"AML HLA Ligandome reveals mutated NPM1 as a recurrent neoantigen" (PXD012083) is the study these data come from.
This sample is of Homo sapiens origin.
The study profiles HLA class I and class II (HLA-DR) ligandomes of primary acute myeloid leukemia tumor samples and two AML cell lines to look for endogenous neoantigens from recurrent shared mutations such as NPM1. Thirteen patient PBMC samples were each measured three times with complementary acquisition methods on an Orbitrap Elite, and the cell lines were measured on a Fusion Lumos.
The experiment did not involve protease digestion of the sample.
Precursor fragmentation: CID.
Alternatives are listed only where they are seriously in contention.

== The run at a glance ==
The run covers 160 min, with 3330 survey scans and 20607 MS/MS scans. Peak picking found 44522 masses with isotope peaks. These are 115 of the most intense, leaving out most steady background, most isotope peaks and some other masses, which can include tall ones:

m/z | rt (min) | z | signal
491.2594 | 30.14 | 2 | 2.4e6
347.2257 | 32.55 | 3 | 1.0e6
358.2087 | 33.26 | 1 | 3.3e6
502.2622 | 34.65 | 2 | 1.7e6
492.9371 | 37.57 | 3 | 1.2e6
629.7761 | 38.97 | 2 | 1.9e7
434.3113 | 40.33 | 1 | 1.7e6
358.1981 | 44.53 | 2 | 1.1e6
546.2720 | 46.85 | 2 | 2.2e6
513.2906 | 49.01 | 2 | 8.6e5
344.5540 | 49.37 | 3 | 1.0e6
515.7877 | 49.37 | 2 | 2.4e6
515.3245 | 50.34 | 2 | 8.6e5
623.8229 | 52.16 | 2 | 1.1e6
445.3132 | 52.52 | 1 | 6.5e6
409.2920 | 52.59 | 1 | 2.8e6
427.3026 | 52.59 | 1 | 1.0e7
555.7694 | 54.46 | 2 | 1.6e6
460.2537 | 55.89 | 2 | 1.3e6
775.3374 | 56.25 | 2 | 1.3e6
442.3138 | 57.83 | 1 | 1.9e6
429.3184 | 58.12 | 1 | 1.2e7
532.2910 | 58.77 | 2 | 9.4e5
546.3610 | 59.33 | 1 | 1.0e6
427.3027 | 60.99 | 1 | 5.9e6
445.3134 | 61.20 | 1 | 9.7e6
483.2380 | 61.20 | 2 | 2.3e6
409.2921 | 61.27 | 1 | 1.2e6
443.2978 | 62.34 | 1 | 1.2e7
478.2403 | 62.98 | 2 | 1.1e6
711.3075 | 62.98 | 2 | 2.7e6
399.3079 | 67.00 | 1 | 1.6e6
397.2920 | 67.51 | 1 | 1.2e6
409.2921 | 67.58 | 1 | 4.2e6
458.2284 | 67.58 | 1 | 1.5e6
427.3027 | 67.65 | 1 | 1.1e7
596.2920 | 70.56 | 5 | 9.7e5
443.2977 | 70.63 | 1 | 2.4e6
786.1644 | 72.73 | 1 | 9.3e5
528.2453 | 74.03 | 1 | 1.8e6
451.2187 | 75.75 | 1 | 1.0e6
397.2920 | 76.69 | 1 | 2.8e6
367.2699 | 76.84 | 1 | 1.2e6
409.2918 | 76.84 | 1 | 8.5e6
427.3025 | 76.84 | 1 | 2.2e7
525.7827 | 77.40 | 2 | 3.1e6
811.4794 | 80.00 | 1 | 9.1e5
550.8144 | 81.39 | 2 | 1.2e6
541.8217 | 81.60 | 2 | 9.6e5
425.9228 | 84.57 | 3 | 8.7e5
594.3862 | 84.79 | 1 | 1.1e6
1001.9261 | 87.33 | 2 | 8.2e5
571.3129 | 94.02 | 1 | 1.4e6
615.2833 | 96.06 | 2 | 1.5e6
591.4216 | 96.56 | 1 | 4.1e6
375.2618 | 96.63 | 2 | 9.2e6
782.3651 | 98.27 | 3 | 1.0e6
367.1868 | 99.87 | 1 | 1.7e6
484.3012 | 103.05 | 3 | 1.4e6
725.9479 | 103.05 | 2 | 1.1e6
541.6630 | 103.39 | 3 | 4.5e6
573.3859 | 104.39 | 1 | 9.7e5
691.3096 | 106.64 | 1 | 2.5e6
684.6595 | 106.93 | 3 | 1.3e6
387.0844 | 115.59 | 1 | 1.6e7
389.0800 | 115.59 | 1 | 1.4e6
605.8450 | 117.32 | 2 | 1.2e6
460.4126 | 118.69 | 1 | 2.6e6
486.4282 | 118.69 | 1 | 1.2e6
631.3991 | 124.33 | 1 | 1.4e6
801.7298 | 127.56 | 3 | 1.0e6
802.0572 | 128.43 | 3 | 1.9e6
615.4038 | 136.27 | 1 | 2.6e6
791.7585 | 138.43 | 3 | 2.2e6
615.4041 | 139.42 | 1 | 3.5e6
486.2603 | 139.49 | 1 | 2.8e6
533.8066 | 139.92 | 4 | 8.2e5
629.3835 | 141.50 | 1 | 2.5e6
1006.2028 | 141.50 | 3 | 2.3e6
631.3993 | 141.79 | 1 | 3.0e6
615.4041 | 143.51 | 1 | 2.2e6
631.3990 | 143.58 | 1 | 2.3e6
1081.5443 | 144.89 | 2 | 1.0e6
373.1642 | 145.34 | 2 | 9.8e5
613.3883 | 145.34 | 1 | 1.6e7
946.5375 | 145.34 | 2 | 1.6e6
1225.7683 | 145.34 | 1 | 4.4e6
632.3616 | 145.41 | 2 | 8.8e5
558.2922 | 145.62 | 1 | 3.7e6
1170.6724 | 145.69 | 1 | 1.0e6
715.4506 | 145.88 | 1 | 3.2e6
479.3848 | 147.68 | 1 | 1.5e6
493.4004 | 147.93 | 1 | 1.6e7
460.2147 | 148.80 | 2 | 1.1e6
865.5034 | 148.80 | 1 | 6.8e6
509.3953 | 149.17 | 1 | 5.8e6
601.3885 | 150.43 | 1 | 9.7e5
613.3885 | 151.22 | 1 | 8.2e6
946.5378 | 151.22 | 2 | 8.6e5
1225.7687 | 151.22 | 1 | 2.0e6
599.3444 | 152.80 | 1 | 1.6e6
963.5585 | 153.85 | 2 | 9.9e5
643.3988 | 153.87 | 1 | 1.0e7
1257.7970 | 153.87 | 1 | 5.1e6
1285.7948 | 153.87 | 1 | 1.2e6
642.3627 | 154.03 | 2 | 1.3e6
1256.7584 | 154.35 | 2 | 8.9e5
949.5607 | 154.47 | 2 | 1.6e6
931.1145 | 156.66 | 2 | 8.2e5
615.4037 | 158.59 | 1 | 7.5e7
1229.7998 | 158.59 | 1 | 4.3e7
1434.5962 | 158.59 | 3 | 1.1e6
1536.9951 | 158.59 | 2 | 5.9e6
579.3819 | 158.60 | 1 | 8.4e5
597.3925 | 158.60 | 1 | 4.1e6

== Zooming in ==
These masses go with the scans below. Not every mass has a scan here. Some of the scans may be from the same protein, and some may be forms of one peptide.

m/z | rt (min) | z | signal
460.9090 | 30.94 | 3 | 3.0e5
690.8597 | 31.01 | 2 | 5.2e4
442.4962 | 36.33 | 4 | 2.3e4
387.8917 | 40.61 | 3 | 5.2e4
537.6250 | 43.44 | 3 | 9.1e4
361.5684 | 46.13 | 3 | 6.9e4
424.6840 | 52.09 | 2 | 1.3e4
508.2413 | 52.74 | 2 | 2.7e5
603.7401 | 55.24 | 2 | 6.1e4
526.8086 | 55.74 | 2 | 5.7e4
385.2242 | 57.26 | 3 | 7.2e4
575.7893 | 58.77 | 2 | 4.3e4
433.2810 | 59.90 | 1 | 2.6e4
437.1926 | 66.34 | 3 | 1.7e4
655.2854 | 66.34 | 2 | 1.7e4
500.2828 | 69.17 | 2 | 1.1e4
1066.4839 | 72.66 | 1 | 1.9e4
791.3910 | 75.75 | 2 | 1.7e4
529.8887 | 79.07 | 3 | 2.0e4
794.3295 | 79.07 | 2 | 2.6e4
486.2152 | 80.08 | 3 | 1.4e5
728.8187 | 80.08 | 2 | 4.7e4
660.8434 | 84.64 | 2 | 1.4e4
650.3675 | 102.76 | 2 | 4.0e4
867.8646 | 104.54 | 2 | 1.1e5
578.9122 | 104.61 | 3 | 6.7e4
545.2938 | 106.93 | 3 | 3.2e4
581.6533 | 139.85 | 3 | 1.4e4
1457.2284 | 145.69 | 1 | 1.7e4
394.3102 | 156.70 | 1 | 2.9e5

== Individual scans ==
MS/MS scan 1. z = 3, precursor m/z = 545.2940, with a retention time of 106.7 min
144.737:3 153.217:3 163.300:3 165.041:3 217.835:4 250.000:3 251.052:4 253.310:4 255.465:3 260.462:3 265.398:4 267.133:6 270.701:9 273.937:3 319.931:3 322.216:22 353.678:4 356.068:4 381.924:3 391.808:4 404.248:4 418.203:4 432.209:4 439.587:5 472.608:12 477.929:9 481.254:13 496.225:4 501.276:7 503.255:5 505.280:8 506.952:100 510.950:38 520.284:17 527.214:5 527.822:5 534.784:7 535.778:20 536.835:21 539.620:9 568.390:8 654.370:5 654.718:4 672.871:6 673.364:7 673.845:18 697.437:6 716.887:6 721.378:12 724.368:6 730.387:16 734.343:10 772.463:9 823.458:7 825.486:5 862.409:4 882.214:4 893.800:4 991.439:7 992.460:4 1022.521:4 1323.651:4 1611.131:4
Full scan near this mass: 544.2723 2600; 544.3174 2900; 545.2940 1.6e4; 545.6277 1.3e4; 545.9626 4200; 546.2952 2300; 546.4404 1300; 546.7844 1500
Fragment matches:
m/z 322.216: y(6)++
m/z 496.225: b(8)++
m/z 506.952: y(13)+++
m/z 539.620: precursor-NH3+++
m/z 673.845: b(11)++
m/z 721.378: b(12)-H2O++
m/z 730.387: b(12)++
m/z 734.343: b(6)
m/z 772.463: y(7)
m/z 862.409: b(7)
m/z 991.439: b(8)
Ranked matches:
#1 DGERLYQEARKIVG - fairly high, 90%
Protein: Myeloperoxidase (MPO, P05164)

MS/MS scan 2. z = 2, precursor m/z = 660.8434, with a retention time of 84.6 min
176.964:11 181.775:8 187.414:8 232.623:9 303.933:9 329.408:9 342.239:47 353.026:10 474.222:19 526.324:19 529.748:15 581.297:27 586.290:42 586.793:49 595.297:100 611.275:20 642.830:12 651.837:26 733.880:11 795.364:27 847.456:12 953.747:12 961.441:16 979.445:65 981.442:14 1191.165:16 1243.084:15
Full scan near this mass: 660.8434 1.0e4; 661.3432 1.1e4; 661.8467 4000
Fragment matches:
m/z 342.239: y(3)
m/z 474.222: b(5)
m/z 526.324: y(5)
m/z 529.748: b(11)-H2O++
m/z 586.290: b(12)-H2O++
m/z 586.793: b(12)-H2O++ 13C
m/z 595.297: b(12)++
m/z 611.275: b(6)
m/z 651.837: precursor-H2O++
m/z 795.364: b(8)
m/z 847.456: y(8)
m/z 961.441: b(10)-H2O
m/z 979.445: b(10)
Ranked matches:
#1 GSVTEHPSPSPLL - fairly high, 90%
Protein: Heterogeneous nuclear ribonucleoproteins C1/C2 (HNRNPC, P07910)

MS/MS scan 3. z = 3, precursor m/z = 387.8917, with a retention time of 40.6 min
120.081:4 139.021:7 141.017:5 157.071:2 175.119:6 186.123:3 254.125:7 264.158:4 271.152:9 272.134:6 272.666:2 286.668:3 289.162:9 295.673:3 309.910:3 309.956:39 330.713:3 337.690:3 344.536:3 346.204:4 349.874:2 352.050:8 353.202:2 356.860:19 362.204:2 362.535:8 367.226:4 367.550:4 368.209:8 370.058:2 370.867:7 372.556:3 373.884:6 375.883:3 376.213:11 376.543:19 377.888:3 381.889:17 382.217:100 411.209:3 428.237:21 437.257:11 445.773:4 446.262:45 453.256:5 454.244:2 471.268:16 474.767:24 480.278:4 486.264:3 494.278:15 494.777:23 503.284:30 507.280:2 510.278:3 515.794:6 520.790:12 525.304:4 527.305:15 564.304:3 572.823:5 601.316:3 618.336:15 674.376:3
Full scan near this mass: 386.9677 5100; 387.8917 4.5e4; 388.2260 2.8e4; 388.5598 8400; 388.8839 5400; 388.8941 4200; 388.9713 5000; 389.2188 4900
Fragment matches:
m/z 120.081: imm. F
m/z 175.119: y(1)
m/z 254.125: b(2)-NH3
m/z 264.158: y(4)-NH3++
m/z 271.152: b(2)
m/z 272.134: y(2)-NH3
m/z 272.666: y(4)++
m/z 289.162: y(2)
m/z 337.690: y(5)-NH3++
m/z 346.204: y(5)++
m/z 381.889: precursor-H2O+++
m/z 382.217: precursor-NH3+++
m/z 428.237: y(3)-NH3
m/z 437.257: b(7)++
m/z 446.262: y(7)++
m/z 453.256: b(4)-H2O
m/z 454.244: b(4)-NH3
m/z 471.268: b(4)
m/z 494.278: b(8)++
m/z 515.794: y(8)-NH3++
m/z 527.305: y(4)-NH3
m/z 601.316: b(5)-NH3
m/z 618.336: b(5)
m/z 674.376: y(5)-NH3
Ranked matches:
#1 NRLSFVRNR - high, 99%
Protein: Aryl hydrocarbon receptor nuclear translocator (ARNT, P27540)

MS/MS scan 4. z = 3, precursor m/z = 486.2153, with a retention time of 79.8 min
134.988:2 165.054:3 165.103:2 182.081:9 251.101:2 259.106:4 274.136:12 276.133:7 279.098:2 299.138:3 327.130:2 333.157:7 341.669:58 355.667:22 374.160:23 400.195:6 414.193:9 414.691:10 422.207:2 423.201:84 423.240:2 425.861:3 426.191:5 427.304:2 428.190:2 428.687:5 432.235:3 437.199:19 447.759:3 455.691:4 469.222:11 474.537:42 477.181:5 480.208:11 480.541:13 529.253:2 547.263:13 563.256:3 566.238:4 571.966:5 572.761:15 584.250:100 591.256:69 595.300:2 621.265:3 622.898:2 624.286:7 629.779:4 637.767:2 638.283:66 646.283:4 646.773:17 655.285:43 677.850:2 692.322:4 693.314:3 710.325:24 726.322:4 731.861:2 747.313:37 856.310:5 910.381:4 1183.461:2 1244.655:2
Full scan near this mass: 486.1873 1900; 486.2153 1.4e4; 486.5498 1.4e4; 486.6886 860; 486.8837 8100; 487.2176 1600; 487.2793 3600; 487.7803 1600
Fragment matches:
m/z 182.081: y(1)
m/z 251.101: int(DY-CO)
m/z 259.106: b(2)-NH3
m/z 274.136: b(4)++
m/z 276.133: b(2)
m/z 279.098: int(DY)
m/z 355.667: b(5)++
m/z 374.160: y(5)++
m/z 400.195: int(QRD)
m/z 428.190: b(6)-H2O++
m/z 428.687: b(6)-NH3++
m/z 432.235: b(3)
m/z 437.199: b(6)++
m/z 455.691: y(6)++
m/z 469.222: y(3)
m/z 480.208: precursor-H2O+++
m/z 480.541: precursor-NH3+++
m/z 529.253: b(4)-H2O
m/z 547.263: b(4)
m/z 563.256: int(QRDY)
m/z 566.238: y(4)-H2O
m/z 572.761: b(8)++
m/z 584.250: y(4)
m/z 591.256: y(8)++
m/z 638.283: b(9)++
m/z 646.283: y(9)-H2O++
m/z 646.773: y(9)-NH3++
m/z 655.285: y(9)++
m/z 692.322: b(5)-H2O
m/z 710.325: b(5)
m/z 747.313: y(5)
m/z 910.381: y(6)
Ranked matches:
#1 FQRDYYDRMY - high, 99%
Protein: Heterogeneous nuclear ribonucleoproteins C1/C2 (HNRNPC, P07910)

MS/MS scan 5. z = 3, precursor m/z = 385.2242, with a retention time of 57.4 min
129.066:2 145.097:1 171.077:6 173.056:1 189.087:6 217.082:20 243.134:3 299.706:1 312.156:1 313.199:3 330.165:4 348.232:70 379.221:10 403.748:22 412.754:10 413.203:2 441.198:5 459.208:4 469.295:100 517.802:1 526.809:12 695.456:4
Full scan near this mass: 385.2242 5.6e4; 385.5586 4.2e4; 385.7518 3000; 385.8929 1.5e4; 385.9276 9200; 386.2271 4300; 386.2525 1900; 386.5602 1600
Fragment matches:
m/z 189.087: a(2)
m/z 217.082: b(2)
m/z 243.134: int(LE)
m/z 299.706: y(5)++
m/z 312.156: b(3)-H2O
m/z 313.199: y(8)+++
m/z 330.165: b(3)
m/z 348.232: y(6)++
m/z 379.221: precursor-H2O+++
m/z 403.748: y(7)-H2O++
m/z 412.754: y(7)++
m/z 441.198: b(4)-H2O
m/z 459.208: b(4)
m/z 469.295: y(8)++
m/z 517.802: y(9)-H2O++
m/z 526.809: y(9)++
m/z 695.456: y(6)
Ranked matches:
#1 TDLEPPVVKR - high, 99%
Protein: Protein phosphatase 1 regulatory subunit 12A (PPP1R12A, O14974)

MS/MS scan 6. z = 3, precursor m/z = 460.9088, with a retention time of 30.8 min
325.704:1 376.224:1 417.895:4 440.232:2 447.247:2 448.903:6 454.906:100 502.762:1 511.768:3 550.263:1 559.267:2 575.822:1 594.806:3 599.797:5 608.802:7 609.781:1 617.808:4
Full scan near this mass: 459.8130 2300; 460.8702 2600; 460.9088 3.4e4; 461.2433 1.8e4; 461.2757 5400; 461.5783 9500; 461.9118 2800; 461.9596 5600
Fragment matches:
m/z 325.704: y(5)++
m/z 417.895: y(10)+++
m/z 447.247: y(7)++
m/z 454.906: precursor-H2O+++
m/z 502.762: y(8)-H2O++
m/z 511.768: y(8)++
m/z 559.267: b(9)-H2O++
m/z 575.822: y(9)++
m/z 608.802: b(10)-H2O++
m/z 617.808: b(10)++
Ranked matches:
#1 ETKENERFTVK - high, 99%
Protein: Complement C3 (C3, Q2UVX4, Bos taurus), a common contaminant

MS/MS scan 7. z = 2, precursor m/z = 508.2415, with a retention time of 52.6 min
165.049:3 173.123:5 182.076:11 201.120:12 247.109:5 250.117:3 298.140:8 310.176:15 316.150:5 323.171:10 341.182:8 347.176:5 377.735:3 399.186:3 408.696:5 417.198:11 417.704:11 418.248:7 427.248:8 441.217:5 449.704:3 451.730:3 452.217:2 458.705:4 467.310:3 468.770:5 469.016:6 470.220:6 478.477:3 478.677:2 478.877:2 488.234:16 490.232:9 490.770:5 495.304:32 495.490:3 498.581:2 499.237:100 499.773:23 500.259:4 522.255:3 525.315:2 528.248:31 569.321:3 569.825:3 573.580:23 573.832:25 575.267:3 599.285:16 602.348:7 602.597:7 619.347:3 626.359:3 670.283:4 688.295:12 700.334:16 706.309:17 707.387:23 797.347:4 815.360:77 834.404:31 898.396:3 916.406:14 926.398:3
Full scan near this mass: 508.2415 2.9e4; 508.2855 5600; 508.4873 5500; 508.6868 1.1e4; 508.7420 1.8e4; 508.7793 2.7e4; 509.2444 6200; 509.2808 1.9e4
Fragment matches:
m/z 298.140: b(3)-H2O
m/z 310.176: y(2)
m/z 316.150: b(3)
m/z 347.176: int(SMK)
m/z 399.186: b(4)-H2O
m/z 408.696: b(8)-H2O++
m/z 417.198: b(4)
m/z 417.704: b(8)++
m/z 441.217: y(3)
m/z 449.704: y(8)-H2O++
m/z 458.705: y(8)++
m/z 470.220: b(5)-H2O
m/z 488.234: b(5)
m/z 499.237: precursor-H2O++
m/z 528.248: y(4)
m/z 575.267: b(6)
m/z 599.285: y(5)
m/z 688.295: b(7)-H2O
m/z 700.334: y(6)
m/z 706.309: b(7)
m/z 797.347: y(7)-H2O
m/z 815.360: y(7)
m/z 834.404: b(8)
m/z 898.396: y(8)-H2O
m/z 916.406: y(8)
Ranked matches:
#1 VTDTASMKY - high, 99%
Protein: Phospholipase B-like 1 (PLBD1, Q6P4A8)

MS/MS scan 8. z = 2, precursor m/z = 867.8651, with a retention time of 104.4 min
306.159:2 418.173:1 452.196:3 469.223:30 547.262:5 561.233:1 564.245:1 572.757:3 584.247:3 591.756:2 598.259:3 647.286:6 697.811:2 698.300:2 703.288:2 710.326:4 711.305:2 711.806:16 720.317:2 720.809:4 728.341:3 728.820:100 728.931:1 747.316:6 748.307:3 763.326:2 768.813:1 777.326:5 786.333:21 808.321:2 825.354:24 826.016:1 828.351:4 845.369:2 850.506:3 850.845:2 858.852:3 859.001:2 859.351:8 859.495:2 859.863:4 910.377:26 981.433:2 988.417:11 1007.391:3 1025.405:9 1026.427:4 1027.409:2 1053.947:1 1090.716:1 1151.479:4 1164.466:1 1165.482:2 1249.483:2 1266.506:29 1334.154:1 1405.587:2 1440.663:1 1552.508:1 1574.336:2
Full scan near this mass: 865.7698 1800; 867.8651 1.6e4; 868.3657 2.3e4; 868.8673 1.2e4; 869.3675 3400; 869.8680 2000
Compared with scan 4, this peptide measures about 278.09 Da heavier. The peaks in common include scan 4's y(3), y(4), y(5) and y(6). Moved by the same mass, divided by the ion's charge: scan 4's b(3) to 710.326 (b(5) here), b(4) to 825.354 (b(6) here), b(5) to 988.417 (b(7) here), b(8)++ to 711.806 (b(10)++ here), b(9)++ to 777.326 (b(11)++ here).
Fragment matches:
m/z 452.196: y(3)-NH3
m/z 469.223: y(3)
m/z 547.262: int(DFQR)
m/z 584.247: y(4)
m/z 598.259: int(RDYY)
m/z 703.288: b(10)-NH3++
m/z 710.326: b(5)
m/z 711.806: b(10)++
m/z 728.820: y(10)++
m/z 747.316: y(5)
m/z 768.813: b(11)-NH3++
m/z 777.326: b(11)++
m/z 786.333: y(11)++
m/z 808.321: b(6)-NH3
m/z 825.354: b(6)
m/z 858.852: precursor-H2O++
m/z 859.351: precursor-NH3++
m/z 910.377: y(6)
m/z 988.417: b(7)
m/z 1007.391: y(7)-H2O
m/z 1025.405: y(7)
m/z 1151.479: b(8)
m/z 1249.483: b(9)-NH3
m/z 1266.506: b(9)
m/z 1405.587: b(10)-NH3
Ranked matches:
#1 YDFQRDYYDRMY - high, 99%
Protein: Heterogeneous nuclear ribonucleoproteins C1/C2 (HNRNPC, P07910)

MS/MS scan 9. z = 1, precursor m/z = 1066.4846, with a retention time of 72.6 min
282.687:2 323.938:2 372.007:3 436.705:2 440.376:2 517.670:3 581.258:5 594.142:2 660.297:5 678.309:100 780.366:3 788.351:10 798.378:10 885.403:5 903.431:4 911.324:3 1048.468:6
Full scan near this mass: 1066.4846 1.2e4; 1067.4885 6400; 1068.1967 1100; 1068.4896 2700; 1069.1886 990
Fragment matches:
m/z 581.258: y(5)
m/z 660.297: y(6)-H2O
m/z 678.309: y(6)
m/z 780.366: b(7)-H2O
m/z 788.351: y(7)-H2O
m/z 798.378: b(7)
m/z 885.403: b(8)
m/z 903.431: y(8)
m/z 1048.468: precursor-H2O
Ranked matches:
#1 YPQPPSQSY - high, 99%
Protein: Annexin A7 (ANXA7, P20073)

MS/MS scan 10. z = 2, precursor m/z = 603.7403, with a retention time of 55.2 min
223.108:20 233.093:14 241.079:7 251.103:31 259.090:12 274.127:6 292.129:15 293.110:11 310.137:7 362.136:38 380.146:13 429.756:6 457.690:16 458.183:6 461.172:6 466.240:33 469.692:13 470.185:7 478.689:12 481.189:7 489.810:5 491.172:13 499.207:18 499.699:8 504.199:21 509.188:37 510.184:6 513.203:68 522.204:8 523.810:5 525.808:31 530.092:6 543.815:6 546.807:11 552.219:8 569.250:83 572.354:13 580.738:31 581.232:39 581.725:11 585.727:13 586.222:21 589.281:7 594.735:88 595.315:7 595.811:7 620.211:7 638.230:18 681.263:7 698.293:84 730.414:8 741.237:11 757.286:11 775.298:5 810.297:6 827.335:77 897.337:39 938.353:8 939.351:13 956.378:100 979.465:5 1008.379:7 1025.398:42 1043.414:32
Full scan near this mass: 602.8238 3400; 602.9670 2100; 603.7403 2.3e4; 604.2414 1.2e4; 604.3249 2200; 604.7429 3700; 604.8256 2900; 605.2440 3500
Fragment matches:
m/z 223.108: a(2)
m/z 233.093: b(2)-H2O
m/z 251.103: b(2)
m/z 292.129: y(2)-H2O
m/z 293.110: y(2)-NH3
m/z 310.137: y(2)
m/z 362.136: b(3)-H2O
m/z 380.146: b(3)
m/z 466.240: y(3)
m/z 478.689: y(7)++
m/z 491.172: b(4)-H2O
m/z 504.199: b(8)-H2O++
m/z 509.188: b(4)
m/z 513.203: b(8)++
m/z 522.204: y(8)++
m/z 552.219: y(4)-NH3
m/z 569.250: y(4)
m/z 594.735: precursor-H2O++
m/z 638.230: b(5)
m/z 681.263: y(5)-NH3
m/z 698.293: y(5)
m/z 741.237: b(6)
m/z 827.335: y(6)
m/z 897.337: b(7)
m/z 939.351: y(7)-NH3
m/z 956.378: y(7)
m/z 1008.379: b(8)-NH3
m/z 1025.398: b(8)
m/z 1043.414: y(8)
Ranked matches:
#1 YSEEECRQY - high, 99%
Protein: Guanine nucleotide-binding protein G(i) subunit alpha-2 (GNAI2, P04899)

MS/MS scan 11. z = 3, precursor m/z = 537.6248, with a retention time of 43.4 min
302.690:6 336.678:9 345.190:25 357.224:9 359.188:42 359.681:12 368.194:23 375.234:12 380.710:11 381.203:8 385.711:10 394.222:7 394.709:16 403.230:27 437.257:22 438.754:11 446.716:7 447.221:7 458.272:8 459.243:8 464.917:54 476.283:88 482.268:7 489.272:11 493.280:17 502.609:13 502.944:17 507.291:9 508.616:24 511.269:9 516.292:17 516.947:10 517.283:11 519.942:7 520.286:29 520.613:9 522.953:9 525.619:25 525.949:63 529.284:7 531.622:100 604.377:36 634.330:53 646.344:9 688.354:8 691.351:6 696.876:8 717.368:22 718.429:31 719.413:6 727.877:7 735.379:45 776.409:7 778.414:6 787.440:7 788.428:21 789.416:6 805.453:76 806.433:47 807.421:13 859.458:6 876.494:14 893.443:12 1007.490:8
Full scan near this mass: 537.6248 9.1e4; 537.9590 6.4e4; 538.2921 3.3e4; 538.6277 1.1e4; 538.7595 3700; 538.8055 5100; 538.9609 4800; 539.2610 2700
Fragment matches:
m/z 302.690: y(5)++
m/z 357.224: b(3)
m/z 359.188: b(6)-H2O++
m/z 359.681: b(6)-NH3++
m/z 368.194: b(6)++
m/z 375.234: y(3)
m/z 394.222: y(7)-H2O++
m/z 394.709: b(7)-H2O++
m/z 403.230: y(7)++
m/z 438.754: y(8)++
m/z 447.221: b(8)++
m/z 458.272: y(4)-H2O
m/z 476.283: y(4)
m/z 489.272: y(9)++
m/z 520.286: b(4)
m/z 531.622: precursor-H2O+++
m/z 604.377: y(5)
m/z 634.330: b(5)
m/z 688.354: b(12)-NH3++
m/z 696.876: b(12)++
m/z 717.368: b(6)-H2O
m/z 718.429: y(6)
m/z 727.877: y(13)++
m/z 735.379: b(6)
m/z 787.440: y(7)-H2O
m/z 788.428: y(7)-NH3
m/z 805.453: y(7)
m/z 859.458: y(8)-NH3
m/z 876.494: y(8)
m/z 893.443: b(8)
m/z 1007.490: b(9)
Ranked matches:
#1 RLSYNTASNKTRLS - high, 99%
Protein: Large ribosomal subunit protein eL34 (RPL34, P49207)

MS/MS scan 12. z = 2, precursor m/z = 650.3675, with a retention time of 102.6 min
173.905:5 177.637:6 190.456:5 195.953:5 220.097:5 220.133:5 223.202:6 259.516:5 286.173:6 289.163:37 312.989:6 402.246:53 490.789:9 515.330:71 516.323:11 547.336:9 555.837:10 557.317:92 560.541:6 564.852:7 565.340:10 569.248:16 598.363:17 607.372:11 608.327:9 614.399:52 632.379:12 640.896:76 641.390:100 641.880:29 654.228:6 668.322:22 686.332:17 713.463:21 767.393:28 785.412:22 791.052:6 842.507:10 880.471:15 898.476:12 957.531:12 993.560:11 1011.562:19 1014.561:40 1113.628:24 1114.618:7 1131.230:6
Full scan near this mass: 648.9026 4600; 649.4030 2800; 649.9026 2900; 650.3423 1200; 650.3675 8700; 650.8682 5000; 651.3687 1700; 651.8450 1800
Fragment matches:
m/z 286.173: b(3)
m/z 289.163: y(2)
m/z 402.246: y(3)
m/z 515.330: y(4)
m/z 557.317: y(10)++
m/z 569.248: b(6)-H2O
m/z 614.399: y(5)
m/z 668.322: b(7)-H2O
m/z 686.332: b(7)
m/z 713.463: y(6)
m/z 767.393: b(8)-H2O
m/z 785.412: b(8)
m/z 842.507: y(7)
m/z 880.471: b(9)-H2O
m/z 898.476: b(9)
m/z 957.531: y(8)
m/z 993.560: b(10)-H2O
m/z 1011.562: b(10)
m/z 1014.561: y(9)
m/z 1113.628: y(10)
Ranked matches:
#1 SVVGDEVVLINR - high, 99%
Protein: A-kinase anchor protein 1, mitochondrial (AKAP1, Q92667)

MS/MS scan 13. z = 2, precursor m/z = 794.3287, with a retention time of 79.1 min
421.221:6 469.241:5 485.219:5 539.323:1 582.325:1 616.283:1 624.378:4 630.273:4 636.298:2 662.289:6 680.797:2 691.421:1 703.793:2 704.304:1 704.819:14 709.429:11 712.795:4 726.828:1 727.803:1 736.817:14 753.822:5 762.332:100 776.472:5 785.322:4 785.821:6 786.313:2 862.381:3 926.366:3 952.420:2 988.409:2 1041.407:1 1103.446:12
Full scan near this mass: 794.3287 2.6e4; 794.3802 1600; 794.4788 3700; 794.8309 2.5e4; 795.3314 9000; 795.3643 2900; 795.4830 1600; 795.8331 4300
Fragment matches:
m/z 421.221: y(3)-CH4SO
m/z 485.219: y(3)
m/z 630.273: b(9)++
m/z 662.289: b(5)
m/z 703.793: b(10)++
m/z 704.819: y(10)-CH4SO++
m/z 727.803: y(10)-H2O++
m/z 736.817: y(10)++
m/z 762.332: precursor-CH4SO++
m/z 785.322: precursor-H2O++
m/z 785.821: precursor-NH3++
m/z 926.366: y(6)
m/z 988.409: b(7)
m/z 1041.407: y(7)
m/z 1103.446: b(8)
Ranked matches:
#1 DFQRDYYDRM[Oxidation]Y - high, 99%
Protein: Heterogeneous nuclear ribonucleoproteins C1/C2 (HNRNPC, P07910)

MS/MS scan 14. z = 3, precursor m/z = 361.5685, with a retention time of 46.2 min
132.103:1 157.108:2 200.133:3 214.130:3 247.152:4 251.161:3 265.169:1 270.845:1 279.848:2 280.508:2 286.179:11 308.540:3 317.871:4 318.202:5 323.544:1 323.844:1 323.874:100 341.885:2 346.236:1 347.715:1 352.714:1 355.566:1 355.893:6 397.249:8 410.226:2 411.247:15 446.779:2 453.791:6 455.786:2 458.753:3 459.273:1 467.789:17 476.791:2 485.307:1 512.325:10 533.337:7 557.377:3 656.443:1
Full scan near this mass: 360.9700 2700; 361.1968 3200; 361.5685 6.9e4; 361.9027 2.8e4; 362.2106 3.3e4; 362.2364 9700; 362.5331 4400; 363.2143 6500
Fragment matches:
m/z 132.103: y(1)
m/z 157.108: b(2)++
m/z 214.130: b(3)++
m/z 355.566: precursor-H2O+++
m/z 355.893: precursor-NH3+++
m/z 410.226: b(3)-NH3
m/z 411.247: b(7)-NH3++
m/z 467.789: b(8)-NH3++
m/z 557.377: y(5)
m/z 656.443: y(6)
Ranked matches:
#1 RRNVGRVLL - high, 99%
Protein: F-box only protein 34 (FBXO34, Q9NWN3)

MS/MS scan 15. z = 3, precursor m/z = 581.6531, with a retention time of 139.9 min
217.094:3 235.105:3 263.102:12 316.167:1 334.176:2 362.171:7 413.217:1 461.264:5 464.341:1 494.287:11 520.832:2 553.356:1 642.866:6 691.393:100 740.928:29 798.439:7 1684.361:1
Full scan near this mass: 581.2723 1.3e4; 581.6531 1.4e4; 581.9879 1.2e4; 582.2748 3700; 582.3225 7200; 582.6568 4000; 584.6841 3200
Fragment matches:
m/z 235.105: a(2)
m/z 263.102: b(2)
m/z 334.176: a(3)
m/z 362.171: b(3)
m/z 461.264: y(12)+++
m/z 494.287: y(13)+++
m/z 642.866: y(11)++
m/z 691.393: y(12)++
m/z 740.928: y(13)++
m/z 798.439: y(14)++
Ranked matches:
#1 FDVPDGILDFHKVKL - fairly high, 90%
Protein: Transmembrane and coiled-coil domain protein 3 (TMCC3, Q9ULS5)

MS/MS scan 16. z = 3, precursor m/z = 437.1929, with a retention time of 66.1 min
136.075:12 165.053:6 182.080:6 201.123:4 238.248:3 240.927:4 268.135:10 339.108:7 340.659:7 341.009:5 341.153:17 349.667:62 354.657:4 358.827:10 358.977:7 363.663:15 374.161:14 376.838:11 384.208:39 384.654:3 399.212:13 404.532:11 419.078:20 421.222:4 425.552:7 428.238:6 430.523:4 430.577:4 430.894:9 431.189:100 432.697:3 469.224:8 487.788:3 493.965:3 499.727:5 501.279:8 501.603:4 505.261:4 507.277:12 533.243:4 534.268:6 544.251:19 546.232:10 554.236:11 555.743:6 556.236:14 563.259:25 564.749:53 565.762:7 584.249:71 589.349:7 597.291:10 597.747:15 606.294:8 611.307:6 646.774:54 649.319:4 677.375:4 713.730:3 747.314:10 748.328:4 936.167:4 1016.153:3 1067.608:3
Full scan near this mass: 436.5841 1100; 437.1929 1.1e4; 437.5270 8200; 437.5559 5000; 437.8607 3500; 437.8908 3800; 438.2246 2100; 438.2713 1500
Relative to scan 4, the neutral mass is about 147.07 Da lighter. The peaks in common include scan 4's y(1), y(3), y(4), y(5) and y(5)++. Moved by the same mass, divided by the ion's charge: that scan's b(5) to 563.259 (b(4) here), b(6)++ to 363.663 (b(5)++ here), b(9)++ to 564.749 (b(8)++ here).
Fragment matches:
m/z 136.075: imm. Y
m/z 182.080: y(1)
m/z 354.657: b(5)-H2O++
m/z 363.663: b(5)++
m/z 374.161: y(5)++
m/z 431.189: precursor-H2O+++
m/z 469.224: y(3)
m/z 546.232: b(4)-NH3
m/z 555.743: b(8)-H2O++
m/z 556.236: b(8)-NH3++
m/z 563.259: b(4)
m/z 564.749: b(8)++
m/z 584.249: y(4)
m/z 747.314: y(5)
Ranked matches:
#1 QRDYYDRMY - high, 99%
Protein: Heterogeneous nuclear ribonucleoproteins C1/C2 (HNRNPC, P07910)

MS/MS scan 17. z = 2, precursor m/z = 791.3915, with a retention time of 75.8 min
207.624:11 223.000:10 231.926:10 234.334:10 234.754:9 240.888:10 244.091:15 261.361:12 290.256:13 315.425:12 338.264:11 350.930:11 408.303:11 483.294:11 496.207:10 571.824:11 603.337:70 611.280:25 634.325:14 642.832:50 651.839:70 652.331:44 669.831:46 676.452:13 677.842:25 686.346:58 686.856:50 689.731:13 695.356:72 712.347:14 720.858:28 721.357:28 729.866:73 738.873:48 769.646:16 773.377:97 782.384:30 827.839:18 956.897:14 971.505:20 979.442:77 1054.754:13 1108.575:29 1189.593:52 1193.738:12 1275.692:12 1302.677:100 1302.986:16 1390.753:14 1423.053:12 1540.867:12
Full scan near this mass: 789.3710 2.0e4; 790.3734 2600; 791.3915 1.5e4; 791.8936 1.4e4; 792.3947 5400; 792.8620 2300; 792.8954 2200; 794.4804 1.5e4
Against scan 2, this peptide measures about 261.10 Da heavier. The peaks in common include that scan's b(6) and b(10). Shifted by that mass: scan 2's y(3) to 603.337 (y(6) here), y(8) to 1108.575 (y(11) here).
Fragment matches:
m/z 603.337: y(6)
m/z 611.280: b(6)
m/z 642.832: b(13)-H2O++
m/z 651.839: b(13)++
m/z 669.831: y(13)++
m/z 686.346: b(14)-H2O++
m/z 695.356: b(14)++
m/z 729.866: b(15)-H2O++
m/z 738.873: b(15)++
m/z 782.384: precursor-H2O++
m/z 971.505: y(10)
m/z 979.442: b(10)
m/z 1108.575: y(11)
m/z 1189.593: b(12)
m/z 1302.677: b(13)
Ranked matches:
#1 GSVTEHPSPSPLLSSS - high, 99%
Protein: Heterogeneous nuclear ribonucleoproteins C1/C2 (HNRNPC, P07910)

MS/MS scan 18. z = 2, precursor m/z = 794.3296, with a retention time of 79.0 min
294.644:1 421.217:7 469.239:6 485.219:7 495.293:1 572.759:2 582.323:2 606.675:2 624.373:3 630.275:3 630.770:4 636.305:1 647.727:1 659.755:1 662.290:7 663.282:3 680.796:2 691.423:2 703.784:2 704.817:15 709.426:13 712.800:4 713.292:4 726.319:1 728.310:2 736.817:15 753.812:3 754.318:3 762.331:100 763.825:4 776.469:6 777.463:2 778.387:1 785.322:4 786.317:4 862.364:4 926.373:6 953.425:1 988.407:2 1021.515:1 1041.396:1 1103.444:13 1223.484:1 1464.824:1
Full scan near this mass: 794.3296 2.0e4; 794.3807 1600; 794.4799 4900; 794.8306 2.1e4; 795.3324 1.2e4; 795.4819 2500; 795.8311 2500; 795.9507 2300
Same precursor as scan 13 and at about the same time. Recurring here: that scan's b(5), b(7), b(8), b(9)++, y(3), y(6), y(7) and y(10)++.
Fragment matches:
m/z 421.217: y(3)-CH4SO
m/z 485.219: y(3)
m/z 630.275: b(9)++
m/z 662.290: b(5)
m/z 663.282: y(9)++
m/z 704.817: y(10)-CH4SO++
m/z 728.310: y(10)-NH3++
m/z 736.817: y(10)++
m/z 762.331: precursor-CH4SO++
m/z 785.322: precursor-H2O++
m/z 926.373: y(6)
m/z 988.407: b(7)
m/z 1041.396: y(7)
m/z 1103.444: b(8)
Ranked matches:
#1 DFQRDYYDRM[Oxidation]Y - high, 99%
Protein: Heterogeneous nuclear ribonucleoproteins C1/C2 (HNRNPC, P07910)

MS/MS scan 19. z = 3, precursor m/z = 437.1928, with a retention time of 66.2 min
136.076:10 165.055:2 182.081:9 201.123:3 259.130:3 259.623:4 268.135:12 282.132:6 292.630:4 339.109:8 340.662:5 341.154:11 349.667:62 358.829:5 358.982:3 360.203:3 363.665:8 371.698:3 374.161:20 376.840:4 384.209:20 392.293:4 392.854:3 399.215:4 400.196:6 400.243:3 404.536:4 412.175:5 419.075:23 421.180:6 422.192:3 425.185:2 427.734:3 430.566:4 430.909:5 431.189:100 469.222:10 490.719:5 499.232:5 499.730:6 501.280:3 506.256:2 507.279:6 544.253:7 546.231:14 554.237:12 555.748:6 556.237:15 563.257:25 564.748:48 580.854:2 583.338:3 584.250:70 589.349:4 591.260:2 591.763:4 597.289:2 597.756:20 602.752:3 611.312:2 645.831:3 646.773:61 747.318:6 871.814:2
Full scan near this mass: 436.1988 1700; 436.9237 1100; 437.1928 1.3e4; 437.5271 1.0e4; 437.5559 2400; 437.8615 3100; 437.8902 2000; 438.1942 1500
The same precursor as scan 16 and at about the same time. The peaks in common include that scan's b(4), b(5)++, b(8)++, y(1), y(3), y(4), y(5) and y(5)++.
Fragment matches:
m/z 136.076: imm. Y
m/z 182.081: y(1)
m/z 268.135: b(2)-NH3
m/z 282.132: b(4)++
m/z 292.630: y(4)++
m/z 363.665: b(5)++
m/z 374.161: y(5)++
m/z 400.196: b(3)
m/z 412.175: b(6)-H2O++
m/z 421.180: b(6)++
m/z 431.189: precursor-H2O+++
m/z 469.222: y(3)
m/z 490.719: b(7)-NH3++
m/z 499.232: b(7)++
m/z 499.730: b(7)++ 13C
m/z 546.231: b(4)-NH3
m/z 555.748: b(8)-H2O++
m/z 556.237: b(8)-NH3++
m/z 563.257: b(4)
m/z 564.748: b(8)++
m/z 584.250: y(4)
m/z 591.260: y(8)++
m/z 747.318: y(5)
Ranked matches:
#1 QRDYYDRMY - high, 99%
Protein: Heterogeneous nuclear ribonucleoproteins C1/C2 (HNRNPC, P07910)

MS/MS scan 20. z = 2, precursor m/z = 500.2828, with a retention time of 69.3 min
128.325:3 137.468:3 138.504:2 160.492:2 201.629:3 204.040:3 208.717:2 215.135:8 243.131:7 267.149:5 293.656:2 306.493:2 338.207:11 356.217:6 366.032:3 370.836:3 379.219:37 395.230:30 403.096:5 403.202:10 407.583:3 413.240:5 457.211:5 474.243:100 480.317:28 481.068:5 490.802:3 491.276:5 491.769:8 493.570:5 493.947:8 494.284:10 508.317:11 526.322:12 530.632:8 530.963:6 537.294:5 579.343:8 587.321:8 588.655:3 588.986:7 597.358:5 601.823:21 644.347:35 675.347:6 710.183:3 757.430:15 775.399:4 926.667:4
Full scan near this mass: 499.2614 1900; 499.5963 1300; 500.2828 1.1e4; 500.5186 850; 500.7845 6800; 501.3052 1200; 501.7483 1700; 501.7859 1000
Fragment matches:
m/z 215.135: a(2)
m/z 243.131: b(2)
m/z 338.207: b(3)-H2O
m/z 356.217: b(3)
m/z 379.219: y(7)++
m/z 395.230: b(4)-H2O
m/z 403.202: y(3)
m/z 413.240: b(4)
m/z 457.211: y(4)-NH3
m/z 474.243: y(4)
m/z 491.276: precursor-H2O++
m/z 491.769: precursor-NH3++
m/z 508.317: b(5)-H2O
m/z 526.322: b(5)
m/z 579.343: b(6)-H2O
m/z 587.321: y(5)
m/z 597.358: b(6)
m/z 644.347: y(6)
m/z 757.430: y(7)
Ranked matches:
#1 EILGIANNR - high, 99%
Protein: Fermitin family homolog 3 (FERMT3, Q86UX7)

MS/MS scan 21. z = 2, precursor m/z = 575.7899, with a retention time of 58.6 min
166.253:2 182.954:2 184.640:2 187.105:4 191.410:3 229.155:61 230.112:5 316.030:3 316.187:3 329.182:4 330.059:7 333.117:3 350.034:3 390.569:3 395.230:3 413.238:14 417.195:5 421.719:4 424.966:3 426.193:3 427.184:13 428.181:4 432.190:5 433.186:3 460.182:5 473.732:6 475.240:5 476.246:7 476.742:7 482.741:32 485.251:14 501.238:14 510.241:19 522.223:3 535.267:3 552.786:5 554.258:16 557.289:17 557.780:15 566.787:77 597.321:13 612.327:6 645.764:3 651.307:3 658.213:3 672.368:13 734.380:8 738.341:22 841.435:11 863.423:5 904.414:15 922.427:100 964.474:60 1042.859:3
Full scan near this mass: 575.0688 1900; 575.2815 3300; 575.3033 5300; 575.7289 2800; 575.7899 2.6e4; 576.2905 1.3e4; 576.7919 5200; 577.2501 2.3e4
Fragment matches:
m/z 187.105: b(2)
m/z 229.155: y(2)
m/z 316.187: y(3)
m/z 395.230: y(4)-H2O
m/z 413.238: y(4)
m/z 417.195: b(4)
m/z 473.732: y(9)-H2O++
m/z 482.741: y(9)++
m/z 501.238: b(10)-H2O++
m/z 510.241: b(10)++
m/z 554.258: b(5)
m/z 566.787: precursor-H2O++
m/z 597.321: y(6)
m/z 651.307: b(6)
m/z 734.380: y(7)
m/z 738.341: b(7)
m/z 863.423: y(8)
m/z 904.414: b(9)-H2O
m/z 922.427: b(9)
m/z 964.474: y(9)
Ranked matches:
#1 SVTEHPSPSPL - high, 99%
Protein: Heterogeneous nuclear ribonucleoproteins C1/C2 (HNRNPC, P07910)

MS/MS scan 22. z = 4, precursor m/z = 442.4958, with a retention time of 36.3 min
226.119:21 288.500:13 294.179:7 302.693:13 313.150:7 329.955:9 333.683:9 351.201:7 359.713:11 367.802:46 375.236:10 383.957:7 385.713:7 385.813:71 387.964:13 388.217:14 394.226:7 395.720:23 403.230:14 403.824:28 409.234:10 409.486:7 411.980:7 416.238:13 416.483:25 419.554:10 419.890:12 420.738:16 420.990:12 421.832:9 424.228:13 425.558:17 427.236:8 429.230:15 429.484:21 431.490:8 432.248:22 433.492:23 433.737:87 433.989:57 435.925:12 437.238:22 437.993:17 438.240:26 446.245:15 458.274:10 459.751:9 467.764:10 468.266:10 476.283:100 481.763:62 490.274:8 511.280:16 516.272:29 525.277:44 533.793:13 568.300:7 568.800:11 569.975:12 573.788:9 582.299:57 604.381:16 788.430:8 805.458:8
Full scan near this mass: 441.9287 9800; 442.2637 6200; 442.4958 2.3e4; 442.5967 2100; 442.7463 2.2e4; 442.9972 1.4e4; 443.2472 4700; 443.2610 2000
Relative to scan 11, this peptide measures about 156.10 Da heavier. Shared peaks include that scan's y(3), y(4), y(5), y(5)++, y(7) and y(7)++. Shifted by that mass, divided by the ion's charge: that scan's b(6)++ to 446.245 (b(7)++ here), b(8)++ to 525.277 (b(9)++ here).
Fragment matches:
m/z 294.179: y(5)-NH3++
m/z 302.693: y(5)++
m/z 351.201: y(6)-NH3++
m/z 359.713: y(6)++
m/z 375.236: y(3)
m/z 394.226: y(7)-H2O++
m/z 395.720: b(6)++
m/z 403.230: y(7)++
m/z 437.238: b(7)-H2O++
m/z 437.993: precursor-H2O++++
m/z 438.240: precursor-NH3++++
m/z 446.245: b(7)++
m/z 458.274: y(4)-H2O
m/z 476.283: y(4)
m/z 481.763: b(8)++
m/z 516.272: b(9)-H2O++
m/z 525.277: b(9)++
m/z 573.788: b(10)-NH3++
m/z 582.299: b(10)++
m/z 604.381: y(5)
m/z 788.430: y(7)-NH3
m/z 805.458: y(7)
Ranked matches:
#1 RRLSYNTASNKTRLS - high, 99%
Protein: Large ribosomal subunit protein eL34 (RPL34, P49207)

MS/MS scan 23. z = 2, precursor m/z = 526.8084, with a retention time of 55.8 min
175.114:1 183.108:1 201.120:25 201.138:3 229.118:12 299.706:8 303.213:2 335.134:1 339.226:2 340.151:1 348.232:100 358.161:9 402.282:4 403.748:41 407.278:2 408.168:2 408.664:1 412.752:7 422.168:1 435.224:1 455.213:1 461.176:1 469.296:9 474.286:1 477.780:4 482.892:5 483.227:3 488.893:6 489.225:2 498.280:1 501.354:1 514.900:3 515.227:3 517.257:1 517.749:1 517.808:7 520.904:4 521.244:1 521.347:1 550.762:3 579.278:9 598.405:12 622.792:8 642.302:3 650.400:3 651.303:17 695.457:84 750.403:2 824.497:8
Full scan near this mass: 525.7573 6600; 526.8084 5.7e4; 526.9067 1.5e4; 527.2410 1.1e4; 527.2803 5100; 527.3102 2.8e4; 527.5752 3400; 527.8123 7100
Relative to scan 5, the neutral mass is about 101.05 Da lighter. Recurring here: that scan's y(5)++, y(6), y(6)++, y(7)++ and y(8)++. Shifted by that mass: scan 5's b(3) to 229.118 (b(2) here), b(4) to 358.161 (b(3) here).
Fragment matches:
m/z 229.118: b(2)
m/z 299.706: y(5)++
m/z 303.213: y(2)
m/z 340.151: b(3)-H2O
m/z 348.232: y(6)++
m/z 358.161: b(3)
m/z 402.282: y(3)
m/z 403.748: y(7)-H2O++
m/z 412.752: y(7)++
m/z 455.213: b(4)
m/z 469.296: y(8)++
m/z 501.354: y(4)
m/z 517.808: precursor-H2O++
m/z 521.347: int(PPVVK)
m/z 598.405: y(5)
m/z 695.457: y(6)
m/z 750.403: b(7)
m/z 824.497: y(7)
Ranked matches:
#1 DLEPPVVKR - high, 99%
Protein: Protein phosphatase 1 regulatory subunit 12A (PPP1R12A, O14974)

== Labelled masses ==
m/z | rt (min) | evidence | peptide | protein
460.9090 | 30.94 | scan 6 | ETKENERFTVK | C3 of Bos taurus, a contaminant
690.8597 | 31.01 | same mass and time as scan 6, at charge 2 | ETKENERFTVK | C3 of Bos taurus, a contaminant
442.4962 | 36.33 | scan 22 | RRLSYNTASNKTRLS | RPL34
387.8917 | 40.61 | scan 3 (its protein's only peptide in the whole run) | NRLSFVRNR | ARNT (rests on one peptide)
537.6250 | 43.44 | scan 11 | RLSYNTASNKTRLS | RPL34
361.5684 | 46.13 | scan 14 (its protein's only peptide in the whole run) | RRNVGRVLL | FBXO34 (rests on one peptide)
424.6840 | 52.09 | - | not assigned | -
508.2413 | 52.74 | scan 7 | VTDTASMKY | PLBD1
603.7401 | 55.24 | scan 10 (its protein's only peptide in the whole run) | YSEEECRQY | GNAI2 (rests on one peptide)
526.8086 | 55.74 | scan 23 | DLEPPVVKR | PPP1R12A
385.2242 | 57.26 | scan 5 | TDLEPPVVKR | PPP1R12A
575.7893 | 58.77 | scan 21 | SVTEHPSPSPL | HNRNPC
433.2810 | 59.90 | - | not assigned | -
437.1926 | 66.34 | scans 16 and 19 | QRDYYDRMY | HNRNPC
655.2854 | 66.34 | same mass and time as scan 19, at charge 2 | QRDYYDRMY | HNRNPC
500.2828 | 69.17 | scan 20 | EILGIANNR | FERMT3
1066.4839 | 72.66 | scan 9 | YPQPPSQSY | ANXA7
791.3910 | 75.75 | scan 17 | GSVTEHPSPSPLLSSS | HNRNPC
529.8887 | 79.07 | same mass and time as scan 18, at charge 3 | DFQRDYYDRM[Oxidation]Y | HNRNPC
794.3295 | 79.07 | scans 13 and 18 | DFQRDYYDRM[Oxidation]Y | HNRNPC
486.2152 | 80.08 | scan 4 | FQRDYYDRMY | HNRNPC
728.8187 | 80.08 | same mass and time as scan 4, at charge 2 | FQRDYYDRMY | HNRNPC
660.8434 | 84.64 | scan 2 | GSVTEHPSPSPLL | HNRNPC
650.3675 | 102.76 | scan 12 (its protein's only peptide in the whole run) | SVVGDEVVLINR | AKAP1 (rests on one peptide)
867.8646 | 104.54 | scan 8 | YDFQRDYYDRMY | HNRNPC
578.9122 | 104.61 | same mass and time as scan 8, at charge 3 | YDFQRDYYDRMY | HNRNPC
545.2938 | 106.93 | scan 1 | DGERLYQEARKIVG | MPO
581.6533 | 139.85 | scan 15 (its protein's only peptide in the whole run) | FDVPDGILDFHKVKL | TMCC3 (rests on one peptide)
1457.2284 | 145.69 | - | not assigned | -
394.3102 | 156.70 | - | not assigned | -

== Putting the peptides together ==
- Scans 2, 4, 8, 13, 16, 17, 18, 19 and 21: 7 peptides of Heterogeneous nuclear ribonucleoproteins C1/C2 (HNRNPC, P07910). These scans cover residues 106-121 and 126-137 of its 306 residues.
- Scans 5 and 23: 2 peptides of Protein phosphatase 1 regulatory subunit 12A (PPP1R12A, O14974). These scans cover residues 22-31 of its 1030 residues.
- Scans 11 and 22: 2 peptides of Large ribosomal subunit protein eL34 (RPL34, P49207). These scans cover residues 9-23 of its 117 residues.